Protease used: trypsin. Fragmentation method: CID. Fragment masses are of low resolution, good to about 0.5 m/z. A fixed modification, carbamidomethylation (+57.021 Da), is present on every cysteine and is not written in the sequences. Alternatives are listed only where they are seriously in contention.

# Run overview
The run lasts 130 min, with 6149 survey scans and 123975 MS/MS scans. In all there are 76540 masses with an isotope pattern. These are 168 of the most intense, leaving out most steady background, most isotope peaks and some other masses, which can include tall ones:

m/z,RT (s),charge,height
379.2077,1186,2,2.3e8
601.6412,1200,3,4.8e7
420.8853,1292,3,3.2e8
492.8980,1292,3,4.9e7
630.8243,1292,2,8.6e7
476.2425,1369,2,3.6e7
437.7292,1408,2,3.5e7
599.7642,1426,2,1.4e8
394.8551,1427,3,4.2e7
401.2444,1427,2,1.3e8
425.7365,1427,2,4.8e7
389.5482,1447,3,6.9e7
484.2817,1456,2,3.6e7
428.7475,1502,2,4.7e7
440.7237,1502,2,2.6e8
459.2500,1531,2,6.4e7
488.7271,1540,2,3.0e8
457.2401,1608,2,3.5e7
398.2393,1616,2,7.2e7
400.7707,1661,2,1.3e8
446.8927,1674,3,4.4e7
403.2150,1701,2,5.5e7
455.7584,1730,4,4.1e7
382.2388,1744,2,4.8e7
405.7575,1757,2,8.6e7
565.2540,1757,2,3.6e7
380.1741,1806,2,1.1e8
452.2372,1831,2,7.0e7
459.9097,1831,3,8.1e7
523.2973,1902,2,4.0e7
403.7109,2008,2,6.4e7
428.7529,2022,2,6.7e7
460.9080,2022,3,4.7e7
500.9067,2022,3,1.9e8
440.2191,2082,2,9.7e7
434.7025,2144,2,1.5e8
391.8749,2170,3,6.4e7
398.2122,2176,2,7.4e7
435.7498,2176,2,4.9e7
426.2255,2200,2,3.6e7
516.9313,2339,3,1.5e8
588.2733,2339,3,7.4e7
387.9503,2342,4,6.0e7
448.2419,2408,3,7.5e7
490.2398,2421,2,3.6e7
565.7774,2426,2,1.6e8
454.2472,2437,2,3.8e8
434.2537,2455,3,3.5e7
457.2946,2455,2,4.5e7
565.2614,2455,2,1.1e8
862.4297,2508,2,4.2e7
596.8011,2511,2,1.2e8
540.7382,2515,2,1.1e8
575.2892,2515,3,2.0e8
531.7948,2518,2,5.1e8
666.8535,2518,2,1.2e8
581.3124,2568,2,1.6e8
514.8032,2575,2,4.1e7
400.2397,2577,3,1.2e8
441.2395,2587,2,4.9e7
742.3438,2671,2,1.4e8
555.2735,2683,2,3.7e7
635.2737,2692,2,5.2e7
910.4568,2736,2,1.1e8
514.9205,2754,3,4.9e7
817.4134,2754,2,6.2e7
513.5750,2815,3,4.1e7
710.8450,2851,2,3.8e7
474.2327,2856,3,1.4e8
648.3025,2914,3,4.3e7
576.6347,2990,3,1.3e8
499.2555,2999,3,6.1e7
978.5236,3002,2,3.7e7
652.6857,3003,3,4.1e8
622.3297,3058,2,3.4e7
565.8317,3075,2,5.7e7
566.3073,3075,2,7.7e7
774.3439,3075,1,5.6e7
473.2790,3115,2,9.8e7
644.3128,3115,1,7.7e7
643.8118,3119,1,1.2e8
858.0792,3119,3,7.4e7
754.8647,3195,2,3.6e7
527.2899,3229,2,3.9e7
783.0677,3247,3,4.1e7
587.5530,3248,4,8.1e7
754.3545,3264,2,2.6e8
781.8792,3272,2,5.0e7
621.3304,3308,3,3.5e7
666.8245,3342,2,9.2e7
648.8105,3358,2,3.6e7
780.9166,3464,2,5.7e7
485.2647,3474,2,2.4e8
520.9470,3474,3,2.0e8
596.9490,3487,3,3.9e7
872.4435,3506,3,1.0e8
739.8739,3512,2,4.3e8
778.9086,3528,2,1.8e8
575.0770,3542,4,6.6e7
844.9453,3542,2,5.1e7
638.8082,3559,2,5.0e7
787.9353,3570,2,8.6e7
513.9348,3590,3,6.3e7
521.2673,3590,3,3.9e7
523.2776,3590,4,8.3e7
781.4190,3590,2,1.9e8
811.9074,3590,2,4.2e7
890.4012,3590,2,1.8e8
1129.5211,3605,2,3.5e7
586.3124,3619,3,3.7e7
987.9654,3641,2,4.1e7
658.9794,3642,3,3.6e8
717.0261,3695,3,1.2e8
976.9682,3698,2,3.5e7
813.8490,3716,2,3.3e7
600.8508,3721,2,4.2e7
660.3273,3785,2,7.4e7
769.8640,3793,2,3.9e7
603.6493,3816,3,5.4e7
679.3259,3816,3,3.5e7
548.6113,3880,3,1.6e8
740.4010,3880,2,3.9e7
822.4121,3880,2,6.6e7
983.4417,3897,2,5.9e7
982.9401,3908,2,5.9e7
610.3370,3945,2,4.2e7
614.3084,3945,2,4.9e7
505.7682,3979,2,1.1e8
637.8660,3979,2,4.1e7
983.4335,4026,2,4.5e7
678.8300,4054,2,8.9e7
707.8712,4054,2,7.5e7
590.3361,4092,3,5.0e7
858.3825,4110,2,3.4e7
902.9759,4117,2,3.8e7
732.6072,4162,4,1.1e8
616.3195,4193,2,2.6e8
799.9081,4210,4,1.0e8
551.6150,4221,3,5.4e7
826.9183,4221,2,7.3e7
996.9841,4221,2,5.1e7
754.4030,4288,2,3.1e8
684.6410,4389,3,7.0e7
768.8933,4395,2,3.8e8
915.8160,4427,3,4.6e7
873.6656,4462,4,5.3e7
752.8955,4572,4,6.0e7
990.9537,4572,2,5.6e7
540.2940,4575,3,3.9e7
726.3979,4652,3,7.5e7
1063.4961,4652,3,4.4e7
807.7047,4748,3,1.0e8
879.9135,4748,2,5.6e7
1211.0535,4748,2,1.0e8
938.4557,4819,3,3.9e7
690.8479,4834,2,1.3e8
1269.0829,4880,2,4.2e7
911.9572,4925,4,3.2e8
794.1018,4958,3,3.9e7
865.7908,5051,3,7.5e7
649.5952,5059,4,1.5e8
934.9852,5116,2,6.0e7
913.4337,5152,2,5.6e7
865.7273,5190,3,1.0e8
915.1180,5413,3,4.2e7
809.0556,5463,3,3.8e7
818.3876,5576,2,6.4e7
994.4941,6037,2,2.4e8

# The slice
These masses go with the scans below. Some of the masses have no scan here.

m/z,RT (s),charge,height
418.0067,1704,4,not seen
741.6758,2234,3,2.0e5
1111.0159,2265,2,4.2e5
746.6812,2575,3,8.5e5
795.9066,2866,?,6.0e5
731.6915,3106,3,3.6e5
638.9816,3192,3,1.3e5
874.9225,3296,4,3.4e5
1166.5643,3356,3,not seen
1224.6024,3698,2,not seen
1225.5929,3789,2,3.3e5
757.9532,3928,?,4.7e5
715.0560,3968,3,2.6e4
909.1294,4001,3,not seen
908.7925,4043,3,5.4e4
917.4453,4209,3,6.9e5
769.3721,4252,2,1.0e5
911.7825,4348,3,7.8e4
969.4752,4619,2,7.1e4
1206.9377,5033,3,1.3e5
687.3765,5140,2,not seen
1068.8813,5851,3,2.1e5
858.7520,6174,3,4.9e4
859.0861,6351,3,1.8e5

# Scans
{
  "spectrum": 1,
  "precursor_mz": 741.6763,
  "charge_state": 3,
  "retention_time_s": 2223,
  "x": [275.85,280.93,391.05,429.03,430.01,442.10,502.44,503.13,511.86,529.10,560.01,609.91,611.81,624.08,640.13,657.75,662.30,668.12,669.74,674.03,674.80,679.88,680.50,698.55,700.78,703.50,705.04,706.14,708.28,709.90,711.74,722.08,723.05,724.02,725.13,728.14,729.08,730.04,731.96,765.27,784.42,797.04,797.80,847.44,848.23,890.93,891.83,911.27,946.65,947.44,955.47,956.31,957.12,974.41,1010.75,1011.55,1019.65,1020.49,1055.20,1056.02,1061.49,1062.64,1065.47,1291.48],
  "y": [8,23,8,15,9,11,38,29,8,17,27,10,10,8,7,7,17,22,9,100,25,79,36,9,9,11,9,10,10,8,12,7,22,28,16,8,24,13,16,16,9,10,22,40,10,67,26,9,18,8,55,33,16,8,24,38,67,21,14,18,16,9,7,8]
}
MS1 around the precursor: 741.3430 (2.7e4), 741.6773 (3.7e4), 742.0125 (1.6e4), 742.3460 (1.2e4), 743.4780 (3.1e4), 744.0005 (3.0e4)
Peak labels: [(391.05, "y3"), (442.10, "b4"), (502.44, "y8++"), (529.10, "b5"), (560.01, "y9++"), (668.12, "b12++"), (674.03, "y11++"), (679.88, "y17+++"), (797.04, "y13++"), (847.44, "y14++"), (890.93, "y15++"), (955.47, "y16++"), (974.41, "b17++"), (1019.65, "y17++"), (1055.20, "y18++")]
Matches:
#1 LAQESTMDVEN[Deamidated]DKQQLDEK at M+1 - likely, 80%
#2 LAQESTMDVENDKQ[Deamidated]QLDEK at M+1 - unlikely, 10%

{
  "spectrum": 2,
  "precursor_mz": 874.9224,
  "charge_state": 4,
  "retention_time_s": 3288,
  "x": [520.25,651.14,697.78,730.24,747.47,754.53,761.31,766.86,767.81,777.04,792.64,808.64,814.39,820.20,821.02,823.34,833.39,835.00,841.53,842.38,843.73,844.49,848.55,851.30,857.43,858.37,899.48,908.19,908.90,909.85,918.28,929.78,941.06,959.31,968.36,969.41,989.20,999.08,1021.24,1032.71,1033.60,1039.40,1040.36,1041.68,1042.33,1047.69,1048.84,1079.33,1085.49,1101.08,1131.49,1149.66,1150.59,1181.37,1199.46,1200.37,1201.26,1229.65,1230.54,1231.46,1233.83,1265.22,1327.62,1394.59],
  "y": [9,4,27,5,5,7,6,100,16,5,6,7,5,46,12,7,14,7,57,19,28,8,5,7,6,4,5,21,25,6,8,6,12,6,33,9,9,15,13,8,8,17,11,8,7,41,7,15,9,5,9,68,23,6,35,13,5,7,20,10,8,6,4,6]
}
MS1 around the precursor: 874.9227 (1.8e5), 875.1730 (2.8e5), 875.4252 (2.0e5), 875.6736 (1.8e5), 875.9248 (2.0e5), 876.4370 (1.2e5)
Peak labels: [(520.25, "b12++"), (730.24, "y6"), (766.86, "y20+++"), (820.20, "y21+++"), (841.53, "y15++"), (843.73, "y22+++"), (851.30, "b10-H2O"), (908.19, "b18++"), (918.28, "y8"), (941.06, "y17++"), (968.36, "b11"), (969.41, "b11 M+1"), (1021.24, "y18++"), (1039.40, "b12"), (1040.36, "b12 M+1"), (1047.69, "y29+++"), (1085.49, "b21++ or y10-NH3"), (1101.08, "y19++"), (1149.66, "y20++"), (1181.37, "b13-H2O"), (1199.46, "b13"), (1200.37, "b13 M+1"), (1229.65, "y21++"), (1230.54, "y11"), (1231.46, "y11 M+1"), (1265.22, "y22++"), (1327.62, "y12")]
Matches:
#1 VAGEPAADGTVACPCCQAPTRPQALSTNLQLSR - probable, 90%

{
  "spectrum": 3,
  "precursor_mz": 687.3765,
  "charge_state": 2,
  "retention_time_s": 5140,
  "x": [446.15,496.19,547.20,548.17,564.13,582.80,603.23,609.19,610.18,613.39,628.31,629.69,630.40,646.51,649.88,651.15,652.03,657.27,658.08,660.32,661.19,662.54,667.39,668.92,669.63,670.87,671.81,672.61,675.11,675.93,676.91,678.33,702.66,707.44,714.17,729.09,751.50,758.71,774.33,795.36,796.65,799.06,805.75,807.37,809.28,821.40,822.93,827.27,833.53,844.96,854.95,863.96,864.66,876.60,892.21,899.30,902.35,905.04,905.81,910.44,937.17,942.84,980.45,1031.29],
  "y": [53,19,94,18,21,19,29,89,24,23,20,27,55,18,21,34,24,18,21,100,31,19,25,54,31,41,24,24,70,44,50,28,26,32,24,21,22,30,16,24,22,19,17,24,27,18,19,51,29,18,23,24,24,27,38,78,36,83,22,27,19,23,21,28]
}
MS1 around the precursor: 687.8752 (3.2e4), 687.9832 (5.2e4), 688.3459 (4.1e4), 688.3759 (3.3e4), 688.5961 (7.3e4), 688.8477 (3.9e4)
Peak labels: [(446.15, "y4"), (547.20, "y5"), (548.17, "y5 M+1"), (609.19, "y10++"), (660.32, "y6"), (661.19, "y6 M+1"), (678.33, "precursor-H2O++"), (714.17, "b6"), (809.28, "b7-H2O"), (827.27, "b7"), (902.35, "y8"), (910.44, "b8-H2O")]
Matches:
#1 VGWEQ[Deamidated]LLTSIAR - probable, 85%
#2 another sequence or form - unlikely, 15%

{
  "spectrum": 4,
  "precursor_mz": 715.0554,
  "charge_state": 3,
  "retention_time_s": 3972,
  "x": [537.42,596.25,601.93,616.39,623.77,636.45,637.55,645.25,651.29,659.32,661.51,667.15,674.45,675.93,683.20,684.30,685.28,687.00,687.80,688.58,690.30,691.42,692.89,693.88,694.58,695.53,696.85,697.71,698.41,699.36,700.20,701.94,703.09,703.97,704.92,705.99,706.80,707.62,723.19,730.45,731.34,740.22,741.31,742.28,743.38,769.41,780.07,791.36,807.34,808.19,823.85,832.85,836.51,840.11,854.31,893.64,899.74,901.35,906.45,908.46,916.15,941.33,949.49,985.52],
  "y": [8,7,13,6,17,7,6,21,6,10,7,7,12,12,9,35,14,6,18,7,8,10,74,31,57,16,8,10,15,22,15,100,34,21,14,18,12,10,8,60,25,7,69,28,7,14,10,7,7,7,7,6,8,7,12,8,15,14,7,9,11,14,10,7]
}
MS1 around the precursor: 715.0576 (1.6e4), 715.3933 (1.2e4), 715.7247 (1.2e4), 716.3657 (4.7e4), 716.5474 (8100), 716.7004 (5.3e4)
Peak labels: [(537.42, "b11++"), (601.93, "b12++"), (645.25, "b13++"), (684.30, "y6"), (685.28, "y6 M+1"), (692.89, "b14-H2O++"), (699.36, "y14++"), (701.94, "b14++"), (730.45, "b15++"), (741.31, "y7"), (742.28, "y7 M+1"), (854.31, "y8"), (941.33, "y9"), (949.49, "b19++")]
Matches:
#1 GIHVEIPGAQAESLGPLQ[Deamidated]VAR - probable, 85%
#2 another sequence or form - unlikely, 15%

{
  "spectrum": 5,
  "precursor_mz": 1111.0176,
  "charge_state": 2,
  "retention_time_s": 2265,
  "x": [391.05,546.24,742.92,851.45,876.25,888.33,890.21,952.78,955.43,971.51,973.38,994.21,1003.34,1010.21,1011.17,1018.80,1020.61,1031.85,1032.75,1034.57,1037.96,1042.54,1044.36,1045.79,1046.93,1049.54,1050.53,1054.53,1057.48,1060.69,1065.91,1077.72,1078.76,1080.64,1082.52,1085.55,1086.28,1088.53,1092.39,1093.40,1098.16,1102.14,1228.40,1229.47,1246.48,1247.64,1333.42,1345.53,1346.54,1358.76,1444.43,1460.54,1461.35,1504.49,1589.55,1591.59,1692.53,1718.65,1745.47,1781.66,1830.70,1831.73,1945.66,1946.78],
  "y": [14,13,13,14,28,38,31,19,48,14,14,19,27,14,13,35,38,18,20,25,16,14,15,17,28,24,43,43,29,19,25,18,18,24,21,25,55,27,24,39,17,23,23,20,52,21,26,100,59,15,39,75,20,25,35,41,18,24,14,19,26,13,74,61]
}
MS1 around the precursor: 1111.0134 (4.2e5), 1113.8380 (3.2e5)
Peak labels: [(391.05, "y3"), (876.25, "b8"), (888.33, "y7"), (890.21, "y15++"), (973.38, "b17++"), (1003.34, "y8"), (1018.80, "y17++"), (1037.96, "b18++"), (1054.53, "y18++"), (1086.28, "b10-H2O"), (1102.14, "precursor-H2O++"), (1228.40, "y10-H2O"), (1246.48, "y10"), (1247.64, "y10 M+1"), (1333.42, "b12"), (1345.53, "y11"), (1346.54, "y11 M+1"), (1460.54, "y12"), (1461.35, "y12 M+1"), (1589.55, "b14"), (1591.59, "y13"), (1692.53, "y14"), (1830.70, "b16"), (1831.73, "b16 M+1"), (1945.66, "b17"), (1946.78, "b17 M+1")]
Matches:
#1 LAQESTMDVENDKQQLDEK - confident, 99%

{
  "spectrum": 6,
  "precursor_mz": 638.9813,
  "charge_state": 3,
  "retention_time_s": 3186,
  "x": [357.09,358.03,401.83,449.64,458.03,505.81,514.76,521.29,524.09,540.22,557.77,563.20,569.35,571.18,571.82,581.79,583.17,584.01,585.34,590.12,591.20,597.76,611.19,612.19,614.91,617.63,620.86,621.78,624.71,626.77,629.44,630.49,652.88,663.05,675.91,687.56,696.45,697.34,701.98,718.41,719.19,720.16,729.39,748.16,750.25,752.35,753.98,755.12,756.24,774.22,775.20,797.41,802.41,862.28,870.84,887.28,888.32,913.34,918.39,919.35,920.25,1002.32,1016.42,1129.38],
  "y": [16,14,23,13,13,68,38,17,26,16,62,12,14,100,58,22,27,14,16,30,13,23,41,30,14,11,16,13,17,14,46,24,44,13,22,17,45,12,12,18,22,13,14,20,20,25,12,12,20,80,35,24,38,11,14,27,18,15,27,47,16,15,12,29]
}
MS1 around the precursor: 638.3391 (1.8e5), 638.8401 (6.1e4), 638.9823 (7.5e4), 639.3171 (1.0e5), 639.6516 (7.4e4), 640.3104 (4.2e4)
Peak labels: [(505.81, "b9-H2O++"), (514.76, "b9++"), (524.09, "y4"), (571.18, "b10++"), (611.19, "y5"), (652.88, "b11++"), (696.45, "b12++"), (753.98, "b13++"), (756.24, "y6-H2O"), (774.22, "y6"), (775.20, "y6 M+1"), (797.41, "b14++"), (870.84, "b15++ or y15-H2O++"), (887.28, "y7"), (888.32, "y7 M+1")]
Matches:
#1 RNQENISSVLYSDSFR - confident, 99%

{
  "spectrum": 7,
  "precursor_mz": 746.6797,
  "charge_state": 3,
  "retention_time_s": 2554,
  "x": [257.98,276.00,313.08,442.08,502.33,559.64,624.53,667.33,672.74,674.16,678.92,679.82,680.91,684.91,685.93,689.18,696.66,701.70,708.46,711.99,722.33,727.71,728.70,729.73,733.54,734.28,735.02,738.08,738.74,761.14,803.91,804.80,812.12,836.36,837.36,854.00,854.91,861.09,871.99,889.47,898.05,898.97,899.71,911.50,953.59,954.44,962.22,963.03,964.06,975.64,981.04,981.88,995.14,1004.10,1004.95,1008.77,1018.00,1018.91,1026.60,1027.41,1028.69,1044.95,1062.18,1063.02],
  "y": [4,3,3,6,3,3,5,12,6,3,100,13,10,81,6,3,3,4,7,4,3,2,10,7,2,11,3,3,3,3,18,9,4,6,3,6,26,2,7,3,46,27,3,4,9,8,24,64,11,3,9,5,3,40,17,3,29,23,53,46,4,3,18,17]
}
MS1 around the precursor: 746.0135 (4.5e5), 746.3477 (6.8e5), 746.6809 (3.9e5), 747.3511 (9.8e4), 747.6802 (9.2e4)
Peak labels: [(313.08, "b3"), (442.08, "b4"), (624.53, "y10++"), (803.91, "b14++"), (889.47, "y7"), (963.03, "y16++")]
Matches:
#1 LAQESTM[Oxidation]DVENDKQ[Deamidated]QLDEK - possible, 50%
#2 LAQESTM[Oxidation]DVENDKQQ[Deamidated]LDEK - unlikely, 15%
#3 LAQESTM[Oxidation]DVENDKQQLDEK at M+1 - unlikely, 10%
#4 LAQESTM[Oxidation]DVEN[Deamidated]DKQQLDEK - unlikely, 10%

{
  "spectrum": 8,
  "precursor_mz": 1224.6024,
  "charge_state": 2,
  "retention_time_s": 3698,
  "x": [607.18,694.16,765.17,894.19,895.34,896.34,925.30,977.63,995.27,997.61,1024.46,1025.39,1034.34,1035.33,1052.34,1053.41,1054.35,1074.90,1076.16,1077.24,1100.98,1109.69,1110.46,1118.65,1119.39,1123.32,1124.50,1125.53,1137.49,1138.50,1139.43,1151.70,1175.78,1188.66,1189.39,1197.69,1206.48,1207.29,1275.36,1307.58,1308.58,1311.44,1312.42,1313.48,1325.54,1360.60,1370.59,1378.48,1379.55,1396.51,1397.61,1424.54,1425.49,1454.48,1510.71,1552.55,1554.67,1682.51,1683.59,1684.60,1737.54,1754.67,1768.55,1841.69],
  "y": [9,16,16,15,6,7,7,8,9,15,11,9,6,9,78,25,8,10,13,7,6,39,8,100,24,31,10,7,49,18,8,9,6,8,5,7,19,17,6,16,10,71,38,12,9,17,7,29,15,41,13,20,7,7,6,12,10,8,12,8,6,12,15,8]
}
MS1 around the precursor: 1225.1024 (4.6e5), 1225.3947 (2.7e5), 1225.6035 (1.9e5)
Peak labels: [(607.18, "y6"), (694.16, "y7"), (765.17, "y8"), (894.19, "y9"), (895.34, "y9 M+1"), (896.34, "b9"), (995.27, "y10"), (1024.46, "b10"), (1025.39, "b10 M+1"), (1035.33, "y11-NH3"), (1052.34, "y11"), (1053.41, "y11 M+1"), (1118.65, "y23++"), (1119.39, "b11-H2O"), (1123.32, "y12"), (1124.50, "y12 M+1"), (1137.49, "b11"), (1138.50, "b11 M+1"), (1206.48, "b12-H2O"), (1207.29, "b12-H2O M+1"), (1307.58, "b13-H2O"), (1308.58, "b13-H2O M+1"), (1311.44, "y14"), (1312.42, "y14 M+1"), (1325.54, "b13"), (1378.48, "b14-H2O"), (1396.51, "b14"), (1397.61, "b14 M+1"), (1424.54, "y15"), (1425.49, "y15 M+1"), (1552.55, "y16"), (1554.67, "b16"), (1683.59, "b17"), (1684.60, "b17 M+1"), (1754.67, "b18"), (1768.55, "y18"), (1841.69, "b19")]
Matches:
#1 VIPAADLSEQISTAGTEASGTGNMK - confident, 99%

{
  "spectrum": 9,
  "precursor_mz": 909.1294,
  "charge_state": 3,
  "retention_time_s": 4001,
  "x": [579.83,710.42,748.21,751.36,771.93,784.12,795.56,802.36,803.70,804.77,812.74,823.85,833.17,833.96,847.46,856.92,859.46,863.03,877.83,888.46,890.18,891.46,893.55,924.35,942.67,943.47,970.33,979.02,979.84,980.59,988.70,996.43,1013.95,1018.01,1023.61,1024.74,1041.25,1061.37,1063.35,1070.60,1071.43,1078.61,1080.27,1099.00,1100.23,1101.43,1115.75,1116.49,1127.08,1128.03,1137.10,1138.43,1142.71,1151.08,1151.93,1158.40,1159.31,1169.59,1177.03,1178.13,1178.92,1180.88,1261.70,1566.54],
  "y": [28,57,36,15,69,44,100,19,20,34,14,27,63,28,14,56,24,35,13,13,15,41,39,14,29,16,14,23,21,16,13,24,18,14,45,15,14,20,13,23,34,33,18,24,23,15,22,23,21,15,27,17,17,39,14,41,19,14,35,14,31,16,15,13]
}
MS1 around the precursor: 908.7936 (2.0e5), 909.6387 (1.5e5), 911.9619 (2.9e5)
Peak labels: [(784.12, "y15++"), (802.36, "b8"), (812.74, "y16++"), (877.83, "b18++"), (970.33, "b20++"), (1013.95, "b21++"), (1018.01, "y20++"), (1070.60, "b22++")]
Matches:
#1 VASSSQELAQVGPAAMLNGQSLQSPPR at M+2 - possible, 40%
#2 PQGFRDTVVTSACSLQTEGSLSTRK - unlikely, 20%
#3 another sequence or form - possible, 40%
More than one sequence is compatible with the scan.

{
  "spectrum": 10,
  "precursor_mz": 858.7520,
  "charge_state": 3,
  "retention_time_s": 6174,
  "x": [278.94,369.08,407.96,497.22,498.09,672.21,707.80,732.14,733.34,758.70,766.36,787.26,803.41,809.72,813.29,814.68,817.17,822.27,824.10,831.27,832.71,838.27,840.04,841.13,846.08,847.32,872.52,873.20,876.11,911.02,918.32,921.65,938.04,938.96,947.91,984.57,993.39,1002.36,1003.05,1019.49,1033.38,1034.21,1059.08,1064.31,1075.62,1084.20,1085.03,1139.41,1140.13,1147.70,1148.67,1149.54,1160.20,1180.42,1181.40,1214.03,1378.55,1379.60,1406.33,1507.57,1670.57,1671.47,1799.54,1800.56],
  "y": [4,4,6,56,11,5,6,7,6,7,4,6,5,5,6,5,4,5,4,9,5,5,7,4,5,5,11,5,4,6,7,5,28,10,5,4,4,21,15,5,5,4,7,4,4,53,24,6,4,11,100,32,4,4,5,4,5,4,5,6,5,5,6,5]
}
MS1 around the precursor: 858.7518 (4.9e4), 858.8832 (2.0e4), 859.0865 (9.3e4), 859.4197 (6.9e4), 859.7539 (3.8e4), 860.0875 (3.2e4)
Peak labels: [(278.94, "b2"), (407.96, "b3"), (497.22, "y4"), (498.09, "y4 M+1"), (707.80, "y13++"), (732.14, "b12++"), (813.29, "b6-H2O"), (822.27, "b14-H2O++"), (831.27, "b6 or b14++"), (838.27, "y7-H2O"), (872.52, "y16++"), (938.04, "y17++"), (1002.36, "y18++"), (1084.20, "y19++"), (1148.67, "y20++"), (1160.20, "b9"), (1214.03, "y21++"), (1406.33, "b11")]
Matches:
#1 FMEYEMDLTFVGVVGMLDPPRK - confident, 99%

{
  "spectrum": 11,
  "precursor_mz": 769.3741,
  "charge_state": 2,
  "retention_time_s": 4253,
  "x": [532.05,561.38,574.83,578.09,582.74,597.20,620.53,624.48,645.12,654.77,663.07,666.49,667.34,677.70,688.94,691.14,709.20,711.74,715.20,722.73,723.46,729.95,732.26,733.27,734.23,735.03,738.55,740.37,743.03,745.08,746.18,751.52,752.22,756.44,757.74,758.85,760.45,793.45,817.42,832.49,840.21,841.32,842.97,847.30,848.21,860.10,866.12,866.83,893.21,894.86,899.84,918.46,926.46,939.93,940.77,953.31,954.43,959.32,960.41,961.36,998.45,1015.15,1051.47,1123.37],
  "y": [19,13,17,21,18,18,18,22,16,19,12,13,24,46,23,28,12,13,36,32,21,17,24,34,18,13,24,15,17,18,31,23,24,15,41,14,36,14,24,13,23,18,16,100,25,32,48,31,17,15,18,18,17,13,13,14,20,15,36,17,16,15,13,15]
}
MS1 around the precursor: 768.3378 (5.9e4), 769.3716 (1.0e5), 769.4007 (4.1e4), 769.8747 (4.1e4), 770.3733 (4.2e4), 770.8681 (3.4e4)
Peak labels: [(532.05, "y4"), (578.09, "b5"), (645.12, "y5"), (691.14, "b6"), (847.30, "y7"), (848.21, "y7 M+1"), (893.21, "b8"), (960.41, "y8"), (961.36, "y8 M+1"), (1123.37, "y9")]
Matches:
#1 IGEDYISDLDQ[Deamidated]LR - probable, 95%

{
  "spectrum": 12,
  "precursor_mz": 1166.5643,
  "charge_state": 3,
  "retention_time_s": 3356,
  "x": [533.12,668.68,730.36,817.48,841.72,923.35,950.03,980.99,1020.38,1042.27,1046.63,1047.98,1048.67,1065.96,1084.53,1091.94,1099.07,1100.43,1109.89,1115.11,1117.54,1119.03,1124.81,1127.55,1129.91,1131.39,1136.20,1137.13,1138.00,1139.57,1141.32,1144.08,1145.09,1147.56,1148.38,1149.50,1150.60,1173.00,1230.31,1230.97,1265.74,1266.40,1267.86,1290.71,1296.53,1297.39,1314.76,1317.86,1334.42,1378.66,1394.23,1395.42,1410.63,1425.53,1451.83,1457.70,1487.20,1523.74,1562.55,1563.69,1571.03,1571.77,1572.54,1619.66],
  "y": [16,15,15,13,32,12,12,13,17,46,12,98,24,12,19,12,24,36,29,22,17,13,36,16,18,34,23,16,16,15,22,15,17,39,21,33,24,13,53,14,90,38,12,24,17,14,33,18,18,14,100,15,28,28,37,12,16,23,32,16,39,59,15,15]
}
Peak labels: [(730.36, "y6"), (1047.98, "y29+++"), (1084.53, "y10-H2O"), (1230.31, "y21++"), (1265.74, "y22++"), (1290.71, "b25++"), (1296.53, "b14"), (1297.39, "b14 M+1"), (1334.42, "b26++"), (1394.23, "y25++"), (1451.83, "y26++"), (1487.20, "y27++"), (1562.55, "b30++"), (1571.03, "y29++")]
Matches:
#1 VAGEPAADGTVACPCCQAPTRPQ[Deamidated]ALSTNLQLSR - unlikely, 15%
#2 VAGEPAADGTVACPCCQ[Deamidated]APTRPQALSTNLQLSR - unlikely, 10%
#3 another sequence or form - likely, 75%
Localization is not certain.

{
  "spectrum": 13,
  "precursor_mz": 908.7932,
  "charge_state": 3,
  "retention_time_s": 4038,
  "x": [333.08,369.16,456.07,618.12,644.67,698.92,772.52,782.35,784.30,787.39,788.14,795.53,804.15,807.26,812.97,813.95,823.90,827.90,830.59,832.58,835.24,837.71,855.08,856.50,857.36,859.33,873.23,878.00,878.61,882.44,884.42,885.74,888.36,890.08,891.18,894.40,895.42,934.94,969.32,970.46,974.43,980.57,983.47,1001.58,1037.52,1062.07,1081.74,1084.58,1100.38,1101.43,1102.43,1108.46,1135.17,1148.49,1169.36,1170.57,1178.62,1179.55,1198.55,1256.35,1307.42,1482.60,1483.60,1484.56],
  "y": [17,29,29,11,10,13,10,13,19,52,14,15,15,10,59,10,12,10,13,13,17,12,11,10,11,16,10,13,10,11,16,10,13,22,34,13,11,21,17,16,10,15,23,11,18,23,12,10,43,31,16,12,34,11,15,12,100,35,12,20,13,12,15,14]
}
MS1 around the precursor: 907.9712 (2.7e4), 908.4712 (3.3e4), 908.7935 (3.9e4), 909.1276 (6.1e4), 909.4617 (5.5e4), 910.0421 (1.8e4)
Peak labels: [(369.16, "y3"), (456.07, "y4"), (698.92, "b15++"), (784.30, "y7"), (812.97, "y16++"), (873.23, "b9"), (878.61, "b18++"), (969.32, "y9"), (1062.07, "b22-H2O++"), (1100.38, "b11"), (1101.43, "b11 M+1"), (1135.17, "b23++"), (1178.62, "b24++")]
Matches:
#1 VASSSQELAQVGPAAMLN[Deamidated]GQSLQSPPR - possible, 55%
#2 VASSSQELAQVGPAAMLNGQ[Deamidated]SLQSPPR - unlikely, 20%
#3 VASSSQELAQVGPAAMLNGQSLQ[Deamidated]SPPR - unlikely, 10%
#4 another sequence or form - unlikely, 15%
Localization is not certain.

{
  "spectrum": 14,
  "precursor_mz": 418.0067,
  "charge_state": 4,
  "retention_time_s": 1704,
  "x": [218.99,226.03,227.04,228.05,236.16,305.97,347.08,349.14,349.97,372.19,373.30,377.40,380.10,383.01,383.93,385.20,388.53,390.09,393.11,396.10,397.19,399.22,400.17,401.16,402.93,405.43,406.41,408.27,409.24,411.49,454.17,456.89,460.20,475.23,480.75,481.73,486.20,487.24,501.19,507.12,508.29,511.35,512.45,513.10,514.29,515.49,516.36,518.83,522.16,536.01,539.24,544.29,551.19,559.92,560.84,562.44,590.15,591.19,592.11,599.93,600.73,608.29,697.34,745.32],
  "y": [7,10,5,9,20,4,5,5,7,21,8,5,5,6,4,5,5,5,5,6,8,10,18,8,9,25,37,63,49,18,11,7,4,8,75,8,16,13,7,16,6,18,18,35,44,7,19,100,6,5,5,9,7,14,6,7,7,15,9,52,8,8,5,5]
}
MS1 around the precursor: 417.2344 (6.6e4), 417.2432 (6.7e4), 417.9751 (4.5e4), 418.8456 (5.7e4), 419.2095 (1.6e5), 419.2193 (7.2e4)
Peak labels: [(226.03, "b2"), (236.16, "y4++"), (372.19, "y3"), (399.22, "y7++"), (511.35, "y9++"), (514.29, "y14+++"), (551.19, "b5"), (559.92, "y10++"), (599.93, "b11++"), (608.29, "y11++"), (697.34, "y6"), (745.32, "b7")]
Matches:
#1 KPEVPPPKVPEVPKK - confident, 99%

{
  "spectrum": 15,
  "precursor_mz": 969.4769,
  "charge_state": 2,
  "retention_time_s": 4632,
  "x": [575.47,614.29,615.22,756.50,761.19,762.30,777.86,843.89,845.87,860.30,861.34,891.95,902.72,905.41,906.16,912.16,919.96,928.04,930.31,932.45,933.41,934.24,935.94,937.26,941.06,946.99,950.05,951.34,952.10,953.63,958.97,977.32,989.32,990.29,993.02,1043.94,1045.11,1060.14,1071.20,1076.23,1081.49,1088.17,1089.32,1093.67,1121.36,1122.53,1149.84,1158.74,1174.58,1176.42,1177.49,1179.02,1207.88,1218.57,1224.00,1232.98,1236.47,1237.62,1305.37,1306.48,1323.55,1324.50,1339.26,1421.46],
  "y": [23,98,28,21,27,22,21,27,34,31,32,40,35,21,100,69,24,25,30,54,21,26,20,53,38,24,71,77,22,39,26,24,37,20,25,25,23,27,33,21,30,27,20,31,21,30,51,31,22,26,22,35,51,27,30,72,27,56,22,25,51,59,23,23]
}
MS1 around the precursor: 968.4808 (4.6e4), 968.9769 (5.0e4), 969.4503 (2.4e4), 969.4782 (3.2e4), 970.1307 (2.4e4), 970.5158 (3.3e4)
Peak labels: [(614.29, "y5"), (761.19, "y6"), (860.30, "y7"), (930.31, "b8-H2O"), (989.32, "y8"), (990.29, "y8 M+1"), (1176.42, "b10"), (1177.49, "b10 M+1"), (1218.57, "y10-NH3"), (1323.55, "b11"), (1421.46, "y12")]
Matches:
#1 TIDWVSFVEVM[Oxidation]PQNQK at M+1 - possible, 60%
#2 another sequence or form - possible, 40%

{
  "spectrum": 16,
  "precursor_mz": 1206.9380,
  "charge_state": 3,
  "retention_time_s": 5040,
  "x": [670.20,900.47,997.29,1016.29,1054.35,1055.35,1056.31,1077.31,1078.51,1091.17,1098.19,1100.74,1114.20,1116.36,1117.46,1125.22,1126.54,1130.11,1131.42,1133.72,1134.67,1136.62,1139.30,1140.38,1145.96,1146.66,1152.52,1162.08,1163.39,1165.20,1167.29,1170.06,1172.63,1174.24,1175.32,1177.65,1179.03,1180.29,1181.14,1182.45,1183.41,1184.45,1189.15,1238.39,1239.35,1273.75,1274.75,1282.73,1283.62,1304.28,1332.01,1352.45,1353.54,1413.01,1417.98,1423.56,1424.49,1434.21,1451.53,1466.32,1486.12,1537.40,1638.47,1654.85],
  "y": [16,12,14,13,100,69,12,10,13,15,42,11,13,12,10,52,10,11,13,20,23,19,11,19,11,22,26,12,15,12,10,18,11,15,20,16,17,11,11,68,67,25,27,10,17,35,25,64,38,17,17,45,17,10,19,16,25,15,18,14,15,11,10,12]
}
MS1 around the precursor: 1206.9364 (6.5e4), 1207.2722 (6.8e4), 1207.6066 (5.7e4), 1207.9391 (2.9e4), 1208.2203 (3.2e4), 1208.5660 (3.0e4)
Peak labels: [(670.20, "y5"), (900.47, "b8"), (1054.35, "y9"), (1055.35, "y9 M+1"), (1098.19, "b19++"), (1125.22, "y10"), (1133.72, "b20++"), (1162.08, "b21++"), (1182.45, "y11"), (1273.75, "b24-H2O++"), (1282.73, "b24++"), (1352.45, "y13"), (1353.54, "y13 M+1"), (1423.56, "y14"), (1451.53, "b12")]
Matches:
#1 ISNLKENTLYQFQVSAMNIAGLGAPSTVSECFK at M+1 - probable, 90%

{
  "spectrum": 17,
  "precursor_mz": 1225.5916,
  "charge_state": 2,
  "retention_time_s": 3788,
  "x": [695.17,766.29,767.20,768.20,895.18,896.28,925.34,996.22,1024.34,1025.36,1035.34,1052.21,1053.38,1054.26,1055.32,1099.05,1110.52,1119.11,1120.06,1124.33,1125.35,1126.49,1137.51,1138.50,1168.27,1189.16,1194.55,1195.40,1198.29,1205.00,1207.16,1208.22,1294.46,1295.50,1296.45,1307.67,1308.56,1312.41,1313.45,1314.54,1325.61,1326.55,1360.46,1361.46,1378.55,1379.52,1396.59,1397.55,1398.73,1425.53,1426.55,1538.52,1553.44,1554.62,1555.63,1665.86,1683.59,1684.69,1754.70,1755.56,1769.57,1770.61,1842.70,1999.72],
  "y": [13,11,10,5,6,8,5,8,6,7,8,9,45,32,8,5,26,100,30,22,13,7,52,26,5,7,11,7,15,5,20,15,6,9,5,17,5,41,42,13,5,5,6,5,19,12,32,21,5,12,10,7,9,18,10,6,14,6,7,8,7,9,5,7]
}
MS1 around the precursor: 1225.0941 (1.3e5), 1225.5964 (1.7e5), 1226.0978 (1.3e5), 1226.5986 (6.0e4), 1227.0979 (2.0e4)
Peak labels: [(695.17, "y7"), (766.29, "y8"), (895.18, "y9"), (896.28, "b9"), (996.22, "y10"), (1024.34, "b10"), (1035.34, "y11-H2O or y21++"), (1053.38, "y11"), (1054.26, "y11 M+1"), (1119.11, "y23++"), (1124.33, "y12"), (1125.35, "y12 M+1"), (1137.51, "b11"), (1138.50, "b11 M+1"), (1294.46, "y14-H2O"), (1295.50, "y14-NH3"), (1296.45, "y14-NH3 M+1"), (1307.67, "b13-H2O"), (1312.41, "y14"), (1313.45, "y14 M+1"), (1325.61, "b13"), (1326.55, "b13 M+1"), (1378.55, "b14-H2O"), (1379.52, "b14-H2O M+1"), (1396.59, "b14"), (1397.55, "b14 M+1"), (1425.53, "y15"), (1426.55, "y15 M+1"), (1554.62, "b16"), (1555.63, "b16 M+1"), (1665.86, "b17-H2O"), (1683.59, "b17"), (1684.69, "b17 M+1"), (1754.70, "b18"), (1755.56, "b18 M+1"), (1769.57, "y18"), (1770.61, "y18 M+1"), (1999.72, "b21")]
Matches:
#1 VIPAADLSEQISTAGTEASGTGN[Deamidated]MK at M+1 - probable, 90%

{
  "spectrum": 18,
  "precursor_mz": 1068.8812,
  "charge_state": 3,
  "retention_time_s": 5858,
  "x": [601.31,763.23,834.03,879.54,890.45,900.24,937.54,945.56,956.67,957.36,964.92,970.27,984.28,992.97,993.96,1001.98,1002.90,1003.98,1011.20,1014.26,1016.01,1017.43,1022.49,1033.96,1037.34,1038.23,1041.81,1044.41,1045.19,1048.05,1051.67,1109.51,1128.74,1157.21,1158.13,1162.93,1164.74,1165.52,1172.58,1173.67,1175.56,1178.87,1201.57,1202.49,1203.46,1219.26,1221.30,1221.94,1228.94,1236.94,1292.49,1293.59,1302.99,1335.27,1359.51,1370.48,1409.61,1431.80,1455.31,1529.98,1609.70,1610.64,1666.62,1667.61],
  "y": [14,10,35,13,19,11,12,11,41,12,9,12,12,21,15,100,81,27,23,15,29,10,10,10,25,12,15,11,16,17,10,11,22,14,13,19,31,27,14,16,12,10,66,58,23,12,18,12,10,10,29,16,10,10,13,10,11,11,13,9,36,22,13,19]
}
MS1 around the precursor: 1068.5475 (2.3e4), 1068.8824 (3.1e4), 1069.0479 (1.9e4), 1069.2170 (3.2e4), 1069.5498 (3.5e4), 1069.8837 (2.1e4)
Peak labels: [(601.31, "y10++"), (763.23, "y6"), (879.54, "b16-H2O++"), (945.56, "b17++"), (956.67, "y16++"), (1001.98, "b18++"), (1201.57, "y10"), (1202.49, "y10 M+1"), (1221.30, "b22++"), (1292.49, "b12"), (1293.59, "b12 M+1"), (1431.80, "y25++")]
Matches:
#1 DILSSNNQHGILPLSWNIPELVNMGQWK at M+1 - possible, 40%
#2 another sequence or form - possible, 60%

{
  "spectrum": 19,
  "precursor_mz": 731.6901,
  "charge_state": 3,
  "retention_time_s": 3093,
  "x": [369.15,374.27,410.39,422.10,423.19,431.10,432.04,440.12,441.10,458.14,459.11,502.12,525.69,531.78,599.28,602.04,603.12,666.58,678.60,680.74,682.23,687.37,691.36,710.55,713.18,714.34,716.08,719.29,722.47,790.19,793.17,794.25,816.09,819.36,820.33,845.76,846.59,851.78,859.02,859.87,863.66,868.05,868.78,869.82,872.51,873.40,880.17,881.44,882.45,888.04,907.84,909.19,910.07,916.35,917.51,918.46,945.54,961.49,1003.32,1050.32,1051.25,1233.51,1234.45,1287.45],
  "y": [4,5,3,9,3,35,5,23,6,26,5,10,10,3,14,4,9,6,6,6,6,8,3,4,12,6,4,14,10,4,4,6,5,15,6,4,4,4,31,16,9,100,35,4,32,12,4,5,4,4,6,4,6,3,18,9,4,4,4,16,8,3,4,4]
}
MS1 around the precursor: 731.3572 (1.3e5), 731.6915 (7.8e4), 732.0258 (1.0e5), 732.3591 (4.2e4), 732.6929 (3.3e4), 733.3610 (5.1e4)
Peak labels: [(374.27, "y3"), (431.10, "y4"), (432.04, "y4 M+1"), (440.12, "b5-H2O"), (441.10, "b5-H2O M+1"), (458.14, "b5"), (459.11, "b5 M+1"), (502.12, "y5"), (531.78, "y11++"), (603.12, "y6"), (687.37, "b14++"), (691.36, "y14++"), (794.25, "b8-NH3"), (819.36, "y8 or y16++"), (845.76, "b17++"), (859.02, "y17-H2O++"), (868.05, "y17++"), (872.51, "b18-H2O++"), (881.44, "b18++"), (917.51, "y18++"), (945.54, "b20++")]
Matches:
#1 SLASVPQQN[Deamidated]GFSGVSETAGAQR at M+1 - probable, 90%

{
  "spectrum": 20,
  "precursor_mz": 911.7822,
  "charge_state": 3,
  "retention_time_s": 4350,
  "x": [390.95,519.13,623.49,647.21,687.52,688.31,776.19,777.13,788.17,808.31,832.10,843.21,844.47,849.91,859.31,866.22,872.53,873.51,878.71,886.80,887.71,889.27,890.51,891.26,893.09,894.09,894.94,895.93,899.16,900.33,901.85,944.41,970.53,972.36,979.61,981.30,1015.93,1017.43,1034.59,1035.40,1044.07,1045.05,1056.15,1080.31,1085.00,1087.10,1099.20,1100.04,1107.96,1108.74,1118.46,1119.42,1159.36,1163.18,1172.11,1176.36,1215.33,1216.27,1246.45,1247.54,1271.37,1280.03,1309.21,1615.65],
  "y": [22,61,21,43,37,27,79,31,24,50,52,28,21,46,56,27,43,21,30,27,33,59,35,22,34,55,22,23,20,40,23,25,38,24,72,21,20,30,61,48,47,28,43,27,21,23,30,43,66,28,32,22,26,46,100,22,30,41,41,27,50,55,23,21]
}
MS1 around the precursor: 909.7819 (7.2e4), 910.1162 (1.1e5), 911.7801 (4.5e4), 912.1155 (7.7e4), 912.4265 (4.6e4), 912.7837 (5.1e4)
Peak labels: [(390.95, "y3"), (519.13, "y4"), (647.21, "y5"), (687.52, "b12++"), (776.19, "y6"), (777.13, "y6 M+1"), (788.17, "y13++"), (808.31, "b14++"), (843.21, "b7"), (849.91, "b15-H2O++"), (859.31, "b15++"), (886.80, "y15-NH3++ or y15-H2O++"), (889.27, "y7"), (895.93, "y15++"), (944.41, "b8"), (970.53, "b17-H2O++"), (979.61, "b17++"), (1017.43, "y8"), (1044.07, "b18++"), (1107.96, "b19++"), (1118.46, "y9"), (1119.42, "y9 M+1"), (1172.11, "b20++"), (1215.33, "b21++"), (1246.45, "y10"), (1247.54, "y10 M+1"), (1280.03, "b22++"), (1615.65, "b14")]
Matches:
#1 EITSHFQTTLTDIQTQIEQQSER - confident, 99%

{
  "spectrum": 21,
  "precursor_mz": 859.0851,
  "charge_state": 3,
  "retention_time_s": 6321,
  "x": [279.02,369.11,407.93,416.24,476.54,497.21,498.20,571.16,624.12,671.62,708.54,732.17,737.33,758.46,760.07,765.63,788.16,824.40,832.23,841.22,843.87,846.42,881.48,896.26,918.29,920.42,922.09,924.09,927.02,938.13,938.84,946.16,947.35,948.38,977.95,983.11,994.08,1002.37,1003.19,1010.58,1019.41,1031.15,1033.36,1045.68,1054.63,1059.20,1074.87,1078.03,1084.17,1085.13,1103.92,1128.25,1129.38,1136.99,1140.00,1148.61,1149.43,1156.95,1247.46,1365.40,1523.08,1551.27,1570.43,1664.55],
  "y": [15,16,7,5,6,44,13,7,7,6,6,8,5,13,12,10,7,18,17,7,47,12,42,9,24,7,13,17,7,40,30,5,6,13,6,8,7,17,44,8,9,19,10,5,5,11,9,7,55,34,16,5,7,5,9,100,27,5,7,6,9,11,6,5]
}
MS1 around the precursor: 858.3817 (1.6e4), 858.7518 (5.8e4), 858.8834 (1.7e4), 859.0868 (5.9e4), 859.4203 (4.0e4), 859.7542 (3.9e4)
Peak labels: no assignments
Matches: no confident match

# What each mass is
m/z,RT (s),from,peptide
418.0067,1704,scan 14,KPEVPPPKVPEVPKK
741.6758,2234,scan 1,LAQESTMDVEN[Deamidated]DKQQLDEK at M+1 (uncertain)
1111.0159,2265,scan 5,LAQESTMDVENDKQQLDEK
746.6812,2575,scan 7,LAQESTM[Oxidation]DVENDKQ[Deamidated]QLDEK (modification uncertain)
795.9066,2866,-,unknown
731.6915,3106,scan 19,SLASVPQQN[Deamidated]GFSGVSETAGAQR at M+1
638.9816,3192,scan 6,RNQENISSVLYSDSFR
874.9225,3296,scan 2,VAGEPAADGTVACPCCQAPTRPQALSTNLQLSR
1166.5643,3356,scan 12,VAGEPAADGTVACPCCQAPTRPQ[Deamidated]ALSTNLQLSR (only a guess)
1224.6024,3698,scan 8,VIPAADLSEQISTAGTEASGTGNMK
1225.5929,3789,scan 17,VIPAADLSEQISTAGTEASGTGN[Deamidated]MK at M+1
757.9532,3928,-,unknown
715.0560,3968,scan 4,GIHVEIPGAQAESLGPLQ[Deamidated]VAR
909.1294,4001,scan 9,VASSSQELAQVGPAAMLNGQSLQSPPR at M+2 (only a guess)
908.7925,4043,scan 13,VASSSQELAQVGPAAMLN[Deamidated]GQSLQSPPR (site uncertain)
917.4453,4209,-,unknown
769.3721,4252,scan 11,IGEDYISDLDQ[Deamidated]LR
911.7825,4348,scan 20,EITSHFQTTLTDIQTQIEQQSER
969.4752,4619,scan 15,TIDWVSFVEVM[Oxidation]PQNQK at M+1 (uncertain)
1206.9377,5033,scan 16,ISNLKENTLYQFQVSAMNIAGLGAPSTVSECFK at M+1
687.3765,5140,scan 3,VGWEQ[Deamidated]LLTSIAR
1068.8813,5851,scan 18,DILSSNNQHGILPLSWNIPELVNMGQWK at M+1 (only a guess)
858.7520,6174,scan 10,FMEYEMDLTFVGVVGMLDPPRK
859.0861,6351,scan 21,unknown